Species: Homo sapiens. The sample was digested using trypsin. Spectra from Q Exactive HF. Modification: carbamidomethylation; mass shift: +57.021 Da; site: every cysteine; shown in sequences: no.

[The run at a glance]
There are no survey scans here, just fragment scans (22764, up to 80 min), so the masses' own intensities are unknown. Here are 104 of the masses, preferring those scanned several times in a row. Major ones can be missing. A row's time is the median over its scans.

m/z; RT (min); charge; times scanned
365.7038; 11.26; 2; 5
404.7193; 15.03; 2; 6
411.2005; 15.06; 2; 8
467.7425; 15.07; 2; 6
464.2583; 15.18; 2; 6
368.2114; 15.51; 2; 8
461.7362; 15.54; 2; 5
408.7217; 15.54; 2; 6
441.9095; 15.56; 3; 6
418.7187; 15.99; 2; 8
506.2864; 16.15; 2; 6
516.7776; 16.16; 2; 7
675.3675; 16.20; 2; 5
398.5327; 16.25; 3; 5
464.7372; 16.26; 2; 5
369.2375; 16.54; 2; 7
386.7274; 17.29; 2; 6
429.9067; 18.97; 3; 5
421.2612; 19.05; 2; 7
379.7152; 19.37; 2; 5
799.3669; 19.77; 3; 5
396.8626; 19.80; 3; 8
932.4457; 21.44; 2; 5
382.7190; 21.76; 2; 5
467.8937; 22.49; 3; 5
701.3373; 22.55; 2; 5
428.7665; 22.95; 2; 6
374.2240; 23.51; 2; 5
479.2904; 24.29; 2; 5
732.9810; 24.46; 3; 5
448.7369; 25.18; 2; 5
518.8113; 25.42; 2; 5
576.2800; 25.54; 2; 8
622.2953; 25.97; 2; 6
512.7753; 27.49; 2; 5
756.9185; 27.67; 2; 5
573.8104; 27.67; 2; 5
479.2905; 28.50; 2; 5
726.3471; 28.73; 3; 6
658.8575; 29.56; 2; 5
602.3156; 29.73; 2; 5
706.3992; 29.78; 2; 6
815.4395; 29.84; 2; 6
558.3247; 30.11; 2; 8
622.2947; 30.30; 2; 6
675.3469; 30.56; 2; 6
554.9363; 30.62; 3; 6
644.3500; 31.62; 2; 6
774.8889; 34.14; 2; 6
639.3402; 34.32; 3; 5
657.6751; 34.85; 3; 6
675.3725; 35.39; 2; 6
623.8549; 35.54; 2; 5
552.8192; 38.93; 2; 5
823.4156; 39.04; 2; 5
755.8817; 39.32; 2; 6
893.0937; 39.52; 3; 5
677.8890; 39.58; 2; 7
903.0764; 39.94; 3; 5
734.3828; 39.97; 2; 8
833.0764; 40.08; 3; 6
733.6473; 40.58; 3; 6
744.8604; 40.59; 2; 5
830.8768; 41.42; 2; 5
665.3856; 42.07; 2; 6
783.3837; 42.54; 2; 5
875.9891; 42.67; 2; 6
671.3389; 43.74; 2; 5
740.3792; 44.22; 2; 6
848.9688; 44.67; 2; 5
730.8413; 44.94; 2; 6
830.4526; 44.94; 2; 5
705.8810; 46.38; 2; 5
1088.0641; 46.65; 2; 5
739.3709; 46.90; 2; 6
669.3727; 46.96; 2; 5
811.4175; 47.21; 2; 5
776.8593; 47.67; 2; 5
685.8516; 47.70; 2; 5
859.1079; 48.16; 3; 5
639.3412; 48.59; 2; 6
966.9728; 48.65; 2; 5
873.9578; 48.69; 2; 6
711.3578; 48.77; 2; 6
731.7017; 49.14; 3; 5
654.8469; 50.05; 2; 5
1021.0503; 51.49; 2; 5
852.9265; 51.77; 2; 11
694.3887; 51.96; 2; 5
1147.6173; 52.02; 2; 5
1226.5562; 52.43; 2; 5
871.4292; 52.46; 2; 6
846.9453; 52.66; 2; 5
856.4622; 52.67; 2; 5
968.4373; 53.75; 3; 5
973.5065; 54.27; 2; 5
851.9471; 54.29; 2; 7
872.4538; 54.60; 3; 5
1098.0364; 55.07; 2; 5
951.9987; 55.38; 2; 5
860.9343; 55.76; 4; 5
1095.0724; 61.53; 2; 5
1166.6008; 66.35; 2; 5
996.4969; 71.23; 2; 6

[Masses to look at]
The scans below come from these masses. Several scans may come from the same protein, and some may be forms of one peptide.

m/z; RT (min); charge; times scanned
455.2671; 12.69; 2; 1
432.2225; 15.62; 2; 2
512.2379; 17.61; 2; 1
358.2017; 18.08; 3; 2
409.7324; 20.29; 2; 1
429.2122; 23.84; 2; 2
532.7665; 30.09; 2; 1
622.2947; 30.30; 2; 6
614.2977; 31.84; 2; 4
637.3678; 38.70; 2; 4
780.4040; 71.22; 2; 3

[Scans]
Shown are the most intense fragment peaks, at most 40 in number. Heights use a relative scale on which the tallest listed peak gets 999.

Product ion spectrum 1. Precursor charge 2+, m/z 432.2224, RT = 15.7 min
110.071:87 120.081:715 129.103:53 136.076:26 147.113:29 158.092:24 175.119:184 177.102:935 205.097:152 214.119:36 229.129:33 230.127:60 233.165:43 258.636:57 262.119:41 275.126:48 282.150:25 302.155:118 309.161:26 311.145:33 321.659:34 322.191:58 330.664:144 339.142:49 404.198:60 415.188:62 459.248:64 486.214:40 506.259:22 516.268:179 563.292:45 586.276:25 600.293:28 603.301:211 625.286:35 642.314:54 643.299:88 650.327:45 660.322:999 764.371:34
Rank 1: VNSPGSFR
Probability correct: 80%
Protein: Fibulin-1 (FBLN1, P23142), if the peptide is right
Fragment assignments:
110.071 87 none
120.081 715 immonium F
129.103 53 none
136.076 26 none
147.113 29 none
158.092 24 y1-NH3
175.119 184 y1
177.102 935 none
205.097 152 none
214.119 36 b2
229.129 33 none
230.127 60 none
233.165 43 none
258.636 57 none
262.119 41 none
275.126 48 none
282.150 25 y5++
302.155 118 none
309.161 26 none
311.145 33 none
321.659 34 none
322.191 58 y2
330.664 144 none
339.142 49 none
404.198 60 none
415.188 62 none
459.248 64 none
486.214 40 none
506.259 22 none
516.268 179 none
563.292 45 y5
586.276 25 none
600.293 28 none
603.301 211 none
625.286 35 none
642.314 54 none
643.299 88 none
650.327 45 y6
660.322 999 none
764.371 34 y7

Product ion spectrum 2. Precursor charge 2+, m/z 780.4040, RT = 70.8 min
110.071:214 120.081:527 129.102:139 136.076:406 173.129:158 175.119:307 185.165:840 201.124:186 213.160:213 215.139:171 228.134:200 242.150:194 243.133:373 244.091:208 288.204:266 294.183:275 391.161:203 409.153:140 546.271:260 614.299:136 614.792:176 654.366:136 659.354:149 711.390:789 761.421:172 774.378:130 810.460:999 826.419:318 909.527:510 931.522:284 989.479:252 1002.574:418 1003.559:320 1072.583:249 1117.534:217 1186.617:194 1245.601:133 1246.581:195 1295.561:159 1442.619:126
Rank 1: LEMNYVVGGVVSHR
Probability correct: 99%
Protein: Fibulin-1 (FBLN1, P23142)
Fragment assignments:
110.071 214 immonium H
120.081 527 none
129.102 139 none
136.076 406 immonium Y
173.129 158 none
175.119 307 y1
185.165 840 none
201.124 186 none
213.160 213 none
215.139 171 a2
228.134 200 none
242.150 194 none
243.133 373 b2
244.091 208 none
288.204 266 none
294.183 275 none
391.161 203 none
409.153 140 MNY internal
546.271 260 none
614.299 136 none
614.792 176 none
654.366 136 y6
659.354 149 none
711.390 789 y7
761.421 172 none
774.378 130 none
810.460 999 y8
826.419 318 none
909.527 510 y9
931.522 284 none
989.479 252 none
1002.574 418 none
1003.559 320 none
1072.583 249 y10
1117.534 217 none
1186.617 194 y11
1245.601 133 none
1246.581 195 none
1295.561 159 none
1442.619 126 none

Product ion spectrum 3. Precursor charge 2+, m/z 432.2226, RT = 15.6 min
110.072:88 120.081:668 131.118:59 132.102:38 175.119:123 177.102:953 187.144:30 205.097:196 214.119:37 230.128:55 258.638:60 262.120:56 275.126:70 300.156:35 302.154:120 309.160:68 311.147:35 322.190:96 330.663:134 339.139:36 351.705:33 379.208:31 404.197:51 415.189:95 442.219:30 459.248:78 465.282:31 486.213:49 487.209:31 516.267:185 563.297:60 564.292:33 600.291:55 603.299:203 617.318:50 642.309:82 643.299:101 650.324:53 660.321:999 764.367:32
Rank 1: VNSPGSFR
Probability correct: 75%
Protein: Fibulin-1 (FBLN1, P23142), if the peptide is right
Fragment assignments:
110.072 88 none
120.081 668 immonium F
131.118 59 none
132.102 38 none
175.119 123 y1
177.102 953 none
187.144 30 none
205.097 196 none
214.119 37 b2
230.128 55 none
258.638 60 none
262.120 56 none
275.126 70 none
300.156 35 none
302.154 120 none
309.160 68 none
311.147 35 none
322.190 96 y2
330.663 134 none
339.139 36 none
351.705 33 none
379.208 31 none
404.197 51 none
415.189 95 none
442.219 30 none
459.248 78 none
465.282 31 none
486.213 49 none
487.209 31 none
516.267 185 none
563.297 60 y5
564.292 33 none
600.291 55 none
603.299 203 none
617.318 50 none
642.309 82 none
643.299 101 none
650.324 53 y6
660.321 999 none
764.367 32 y7

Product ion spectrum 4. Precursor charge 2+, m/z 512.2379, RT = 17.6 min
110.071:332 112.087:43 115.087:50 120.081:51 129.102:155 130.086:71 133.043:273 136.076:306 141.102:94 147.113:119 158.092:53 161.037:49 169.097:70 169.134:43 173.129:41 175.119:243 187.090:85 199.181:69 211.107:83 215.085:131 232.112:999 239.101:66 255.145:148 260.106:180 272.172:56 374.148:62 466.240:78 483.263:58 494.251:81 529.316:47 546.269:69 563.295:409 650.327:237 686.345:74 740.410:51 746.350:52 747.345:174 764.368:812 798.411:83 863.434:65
Rank 1: CVNSPGSFR
Probability correct: 99%
Protein: Fibulin-1 (FBLN1, P23142)
Fragment assignments:
110.071 332 none
112.087 43 immonium R-NH3
115.087 50 none
120.081 51 immonium F
129.102 155 none
130.086 71 none
133.043 273 a1
136.076 306 none
141.102 94 none
147.113 119 none
158.092 53 y1-NH3
161.037 49 none
169.097 70 none
169.134 43 none
173.129 41 none
175.119 243 y1
187.090 85 none
199.181 69 none
211.107 83 none
215.085 131 none
232.112 999 a2
239.101 66 none
255.145 148 none
260.106 180 b2
272.172 56 none
374.148 62 b3
466.240 78 y4
483.263 58 none
494.251 81 none
529.316 47 none
546.269 69 y5-NH3
563.295 409 y5
650.327 237 y6
686.345 74 none
740.410 51 none
746.350 52 y7-H2O
747.345 174 y7-NH3
764.368 812 y7
798.411 83 none
863.434 65 y8

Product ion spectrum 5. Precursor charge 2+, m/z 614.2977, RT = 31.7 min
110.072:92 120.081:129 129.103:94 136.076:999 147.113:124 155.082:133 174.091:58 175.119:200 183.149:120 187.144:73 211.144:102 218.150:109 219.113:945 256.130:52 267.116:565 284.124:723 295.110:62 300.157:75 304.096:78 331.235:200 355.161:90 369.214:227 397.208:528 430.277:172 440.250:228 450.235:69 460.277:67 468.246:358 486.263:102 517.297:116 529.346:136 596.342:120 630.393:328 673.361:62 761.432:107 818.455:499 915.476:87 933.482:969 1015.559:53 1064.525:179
Rank 1: YMDGMTVGVVR
Probability correct: 99%
Protein: Fibulin-1 (FBLN1, P23142)
Fragment assignments:
110.072 92 none
120.081 129 none
129.103 94 none
136.076 999 immonium Y
147.113 124 none
155.082 133 none
174.091 58 none
175.119 200 y1
183.149 120 none
187.144 73 none
211.144 102 none
218.150 109 none
219.113 945 none
256.130 52 none
267.116 565 a2
284.124 723 none
295.110 62 b2
300.157 75 none
304.096 78 MDG internal
331.235 200 none
355.161 90 none
369.214 227 none
397.208 528 none
430.277 172 y4
440.250 228 none
450.235 69 none
460.277 67 none
468.246 358 none
486.263 102 none
517.297 116 none
529.346 136 y5
596.342 120 none
630.393 328 y6
673.361 62 none
761.432 107 y7
818.455 499 y8
915.476 87 y9-H2O
933.482 969 y9
1015.559 53 none
1064.525 179 y10

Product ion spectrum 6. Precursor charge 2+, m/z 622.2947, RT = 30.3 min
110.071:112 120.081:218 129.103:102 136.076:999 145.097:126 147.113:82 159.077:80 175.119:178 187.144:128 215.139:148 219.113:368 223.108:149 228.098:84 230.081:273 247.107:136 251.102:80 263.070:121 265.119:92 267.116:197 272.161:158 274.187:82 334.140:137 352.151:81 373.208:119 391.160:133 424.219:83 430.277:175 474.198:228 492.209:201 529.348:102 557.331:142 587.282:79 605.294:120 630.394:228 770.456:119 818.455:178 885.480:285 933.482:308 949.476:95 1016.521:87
Compared with scan 5, this peptide measures about 15.99 Da heavier. Recurring here: that scan's y1, y4, y5, y6, y8 and y9.
Rank 1: YM(ox)DGMTVGVVR
Probability correct: 98%
Protein: Fibulin-1 (FBLN1, P23142)
Fragment assignments:
110.071 112 none
120.081 218 none
129.103 102 none
136.076 999 immonium Y
145.097 126 none
147.113 82 none
159.077 80 none
175.119 178 y1
187.144 128 none
215.139 148 none
219.113 368 none
223.108 149 none
228.098 84 none
230.081 273 none
247.107 136 b2-CH4SO
251.102 80 none
263.070 121 none
265.119 92 none
267.116 197 none
272.161 158 none
274.187 82 y2
334.140 137 none
352.151 81 none
373.208 119 none
391.160 133 none
424.219 83 none
430.277 175 y4
474.198 228 none
492.209 201 none
529.348 102 y5
557.331 142 none
587.282 79 none
605.294 120 none
630.394 228 y6
770.456 119 none
818.455 178 y8
885.480 285 none
933.482 308 y9
949.476 95 none
1016.521 87 y10-CH4SO

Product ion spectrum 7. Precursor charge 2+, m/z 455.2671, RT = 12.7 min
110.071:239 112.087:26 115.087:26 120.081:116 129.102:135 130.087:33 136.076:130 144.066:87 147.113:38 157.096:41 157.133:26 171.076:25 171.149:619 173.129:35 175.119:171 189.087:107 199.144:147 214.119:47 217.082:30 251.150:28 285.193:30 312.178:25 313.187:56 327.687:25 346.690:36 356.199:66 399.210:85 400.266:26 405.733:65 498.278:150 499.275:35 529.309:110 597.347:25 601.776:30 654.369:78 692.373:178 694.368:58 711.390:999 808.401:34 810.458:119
Compared with scan 2, the neutral mass is about 650.27 Da lighter. Shared peaks include scan 2's y1, y6, y7 and y8.
Rank 1: VVGGVVSHR
Probability correct: 99%
Protein: Fibulin-1 (FBLN1, P23142)
Fragment assignments:
110.071 239 immonium H
112.087 26 immonium R-NH3
115.087 26 none
120.081 116 none
129.102 135 VG-CO internal
130.087 33 none
136.076 130 none
144.066 87 none
147.113 38 none
157.096 41 VG internal
157.133 26 none
171.076 25 none
171.149 619 a2
173.129 35 none
175.119 171 y1
189.087 107 none
199.144 147 b2
214.119 47 VGG internal
217.082 30 none
251.150 28 none
285.193 30 a4
312.178 25 y2
313.187 56 b4
327.687 25 y6++
346.690 36 none
356.199 66 y7++
399.210 85 y3
400.266 26 none
405.733 65 y8++
498.278 150 y4
499.275 35 none
529.309 110 none
597.347 25 y5
601.776 30 none
654.369 78 y6
692.373 178 none
694.368 58 y7-NH3
711.390 999 y7
808.401 34 none
810.458 119 y8

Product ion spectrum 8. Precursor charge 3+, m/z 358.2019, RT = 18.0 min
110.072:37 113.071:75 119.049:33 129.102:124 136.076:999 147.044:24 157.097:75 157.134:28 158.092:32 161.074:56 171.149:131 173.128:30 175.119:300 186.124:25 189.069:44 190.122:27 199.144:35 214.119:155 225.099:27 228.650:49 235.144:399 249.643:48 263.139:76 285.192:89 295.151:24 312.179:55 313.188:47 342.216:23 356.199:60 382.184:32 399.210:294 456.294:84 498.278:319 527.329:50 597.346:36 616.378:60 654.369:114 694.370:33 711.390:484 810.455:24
Against scan 7, the neutral mass is about 163.06 Da heavier. Shared peaks include scan 7's y2, y3, y4, y5, y6, y7, y7++ and y8.
Rank 1: YVVGGVVSHR
Probability correct: 99%
Protein: Fibulin-1 (FBLN1, P23142)
Fragment assignments:
110.072 37 immonium H
113.071 75 none
119.049 33 none
129.102 124 VG-CO internal
136.076 999 immonium Y
147.044 24 none
157.097 75 VG internal
157.134 28 none
158.092 32 y1-NH3
161.074 56 none
171.149 131 VV-CO internal
173.128 30 none
175.119 300 y1
186.124 25 none
189.069 44 none
190.122 27 none
199.144 35 VV internal
214.119 155 VGG internal
225.099 27 SH internal
228.650 49 none
235.144 399 a2
249.643 48 y4++
263.139 76 b2
285.192 89 none
295.151 24 y2-NH3
312.179 55 y2
313.188 47 VVGG internal
342.216 23 none
356.199 60 y7++
382.184 32 y3-NH3
399.210 294 y3
456.294 84 none
498.278 319 y4
527.329 50 none
597.346 36 y5
616.378 60 none
654.369 114 y6
694.370 33 none
711.390 484 y7
810.455 24 y8

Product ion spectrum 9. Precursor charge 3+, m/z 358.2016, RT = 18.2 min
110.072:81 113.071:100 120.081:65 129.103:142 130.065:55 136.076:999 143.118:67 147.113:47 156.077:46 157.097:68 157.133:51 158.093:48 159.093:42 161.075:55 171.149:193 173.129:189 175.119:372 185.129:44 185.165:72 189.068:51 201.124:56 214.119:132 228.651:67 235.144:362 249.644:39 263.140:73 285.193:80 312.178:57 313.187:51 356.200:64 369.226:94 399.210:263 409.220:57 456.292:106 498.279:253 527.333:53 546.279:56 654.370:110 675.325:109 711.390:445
The same precursor as scan 8 and at about the same time. Recurring here: scan 8's y1, y2, y3, y4, y4++, y6, y7 and y7++.
Rank 1: YVVGGVVSHR
Probability correct: 99%
Protein: Fibulin-1 (FBLN1, P23142)
Fragment assignments:
110.072 81 immonium H
113.071 100 none
120.081 65 none
129.103 142 VG-CO internal
130.065 55 none
136.076 999 immonium Y
143.118 67 none
147.113 47 none
156.077 46 none
157.097 68 VG internal
157.133 51 none
158.093 48 y1-NH3
159.093 42 none
161.075 55 none
171.149 193 none
173.129 189 none
175.119 372 y1
185.129 44 none
185.165 72 none
189.068 51 none
201.124 56 none
214.119 132 VGG internal
228.651 67 none
235.144 362 a2
249.644 39 y4++
263.140 73 b2
285.193 80 none
312.178 57 y2
313.187 51 VVGG internal
356.200 64 y7++
369.226 94 none
399.210 263 y3
409.220 57 none
456.292 106 none
498.279 253 y4
527.333 53 none
546.279 56 none
654.370 110 y6
675.325 109 none
711.390 445 y7

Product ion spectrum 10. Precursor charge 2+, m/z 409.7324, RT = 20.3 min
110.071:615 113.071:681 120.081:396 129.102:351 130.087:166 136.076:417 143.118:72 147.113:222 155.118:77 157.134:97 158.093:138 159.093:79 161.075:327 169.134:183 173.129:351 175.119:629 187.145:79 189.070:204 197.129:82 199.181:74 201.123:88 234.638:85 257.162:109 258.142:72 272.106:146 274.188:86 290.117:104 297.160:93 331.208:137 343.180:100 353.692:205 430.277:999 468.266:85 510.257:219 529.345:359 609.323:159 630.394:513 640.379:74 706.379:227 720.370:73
Against scan 5, this peptide measures about 409.13 Da lighter. Shared peaks include that scan's y1, y4, y5 and y6.
Rank 1: GMTVGVVR
Probability correct: 99%
Protein: Fibulin-1 (FBLN1, P23142)
Fragment assignments:
110.071 615 none
113.071 681 none
120.081 396 none
129.102 351 none
130.087 166 none
136.076 417 none
143.118 72 none
147.113 222 none
155.118 77 none
157.134 97 none
158.093 138 y1-NH3
159.093 79 none
161.075 327 a2
169.134 183 none
173.129 351 none
175.119 629 y1
187.145 79 none
189.070 204 b2
197.129 82 none
199.181 74 none
201.123 88 none
234.638 85 none
257.162 109 y2-NH3
258.142 72 none
272.106 146 b3-H2O
274.188 86 y2
290.117 104 b3
297.160 93 none
331.208 137 none
343.180 100 none
353.692 205 none
430.277 999 y4
468.266 85 none
510.257 219 none
529.345 359 y5
609.323 159 none
630.394 513 y6
640.379 74 none
706.379 227 none
720.370 73 none

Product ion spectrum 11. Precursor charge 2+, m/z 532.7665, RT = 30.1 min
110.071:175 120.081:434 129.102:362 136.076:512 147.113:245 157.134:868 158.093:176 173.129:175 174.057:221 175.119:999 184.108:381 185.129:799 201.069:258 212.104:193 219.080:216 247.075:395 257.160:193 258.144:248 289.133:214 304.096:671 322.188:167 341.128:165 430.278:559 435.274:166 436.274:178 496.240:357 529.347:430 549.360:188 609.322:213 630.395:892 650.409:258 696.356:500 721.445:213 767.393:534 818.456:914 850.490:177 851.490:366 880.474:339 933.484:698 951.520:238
Relative to scan 5, the neutral mass is about 163.06 Da lighter. The peaks in common include scan 5's y1, y4, y5, y6, y8 and y9.
Rank 1: MDGMTVGVVR
Probability correct: 99%
Protein: Fibulin-1 (FBLN1, P23142)
Fragment assignments:
110.071 175 none
120.081 434 none
129.102 362 none
136.076 512 none
147.113 245 none
157.134 868 none
158.093 176 y1-NH3
173.129 175 none
174.057 221 none
175.119 999 y1
184.108 381 none
185.129 799 none
201.069 258 none
212.104 193 none
219.080 216 a2
247.075 395 b2
257.160 193 y2-NH3
258.144 248 TVG internal
289.133 214 none
304.096 671 b3
322.188 167 none
341.128 165 none
430.278 559 y4
435.274 166 none
436.274 178 none
496.240 357 none
529.347 430 y5
549.360 188 none
609.322 213 none
630.395 892 y6
650.409 258 none
696.356 500 none
721.445 213 none
767.393 534 none
818.456 914 y8
850.490 177 none
851.490 366 none
880.474 339 none
933.484 698 y9
951.520 238 none

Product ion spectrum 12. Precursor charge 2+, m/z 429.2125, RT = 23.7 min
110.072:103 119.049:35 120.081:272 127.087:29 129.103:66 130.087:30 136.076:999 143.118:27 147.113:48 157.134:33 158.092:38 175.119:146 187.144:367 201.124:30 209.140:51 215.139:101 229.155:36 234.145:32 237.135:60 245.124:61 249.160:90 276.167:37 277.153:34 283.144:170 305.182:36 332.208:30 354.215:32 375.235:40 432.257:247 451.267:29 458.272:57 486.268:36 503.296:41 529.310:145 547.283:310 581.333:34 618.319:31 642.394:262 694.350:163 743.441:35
Rank 1: YFDGISR
Probability correct: 99%
Protein: Fibulin-1 (FBLN1, P23142)
Fragment assignments:
110.072 103 none
119.049 35 none
120.081 272 immonium F
127.087 29 none
129.103 66 none
130.087 30 none
136.076 999 immonium Y
143.118 27 none
147.113 48 none
157.134 33 none
158.092 38 y1-NH3
175.119 146 y1
187.144 367 none
201.124 30 IS internal
209.140 51 none
215.139 101 none
229.155 36 none
234.145 32 none
237.135 60 none
245.124 61 y2-NH3
249.160 90 none
276.167 37 none
277.153 34 none
283.144 170 a2
305.182 36 none
332.208 30 none
354.215 32 none
375.235 40 y3
432.257 247 y4
451.267 29 none
458.272 57 none
486.268 36 none
503.296 41 none
529.310 145 none
547.283 310 y5
581.333 34 none
618.319 31 none
642.394 262 none
694.350 163 y6
743.441 35 none

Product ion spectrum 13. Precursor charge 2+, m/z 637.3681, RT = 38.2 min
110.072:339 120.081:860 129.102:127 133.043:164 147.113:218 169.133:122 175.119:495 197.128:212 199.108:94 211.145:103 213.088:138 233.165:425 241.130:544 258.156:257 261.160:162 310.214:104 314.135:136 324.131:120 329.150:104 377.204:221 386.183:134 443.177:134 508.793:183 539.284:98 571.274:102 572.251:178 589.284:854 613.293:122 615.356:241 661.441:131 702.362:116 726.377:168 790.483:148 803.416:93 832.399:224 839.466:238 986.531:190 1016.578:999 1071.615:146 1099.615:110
Rank 1: TRPEEIIFLR
Probability correct: 99%
Protein: Fibulin-1 (FBLN1, P23142)
Fragment assignments:
110.072 339 none
120.081 860 immonium F
129.102 127 none
133.043 164 none
147.113 218 none
169.133 122 none
175.119 495 y1
197.128 212 none
199.108 94 none
211.145 103 none
213.088 138 none
233.165 425 IF-CO internal
241.130 544 b2-NH3
258.156 257 b2
261.160 162 IF internal
310.214 104 none
314.135 136 none
324.131 120 none
329.150 104 none
377.204 221 none
386.183 134 none
443.177 134 none
508.793 183 y8++
539.284 98 none
571.274 102 none
572.251 178 none
589.284 854 none
613.293 122 b5
615.356 241 none
661.441 131 y5
702.362 116 none
726.377 168 b6
790.483 148 y6
803.416 93 none
832.399 224 none
839.466 238 b7
986.531 190 b8
1016.578 999 y8
1071.615 146 a9
1099.615 110 b9

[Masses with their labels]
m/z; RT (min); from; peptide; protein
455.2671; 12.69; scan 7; VVGGVVSHR; FBLN1
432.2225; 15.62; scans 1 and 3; VNSPGSFR (uncertain); FBLN1, if the peptide is right
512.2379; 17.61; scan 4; CVNSPGSFR; FBLN1
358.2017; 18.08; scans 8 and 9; YVVGGVVSHR; FBLN1
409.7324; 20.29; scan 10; GMTVGVVR; FBLN1
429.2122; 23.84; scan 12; YFDGISR; FBLN1
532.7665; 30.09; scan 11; MDGMTVGVVR; FBLN1
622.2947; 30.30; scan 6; YM(ox)DGMTVGVVR; FBLN1
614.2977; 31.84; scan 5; YMDGMTVGVVR; FBLN1
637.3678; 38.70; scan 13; TRPEEIIFLR; FBLN1
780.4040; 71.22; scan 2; LEMNYVVGGVVSHR; FBLN1

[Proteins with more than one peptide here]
- Scans 2, 4, 5, 6, 7, 8, 9, 10, 11, 12 and 13: 9 peptides of Fibulin-1 (FBLN1, P23142). These scans cover residues 373-381, 389-395, 610-619, 651-661 and 676-689 of its 703 residues. Scans 1 and 3 may belong here too.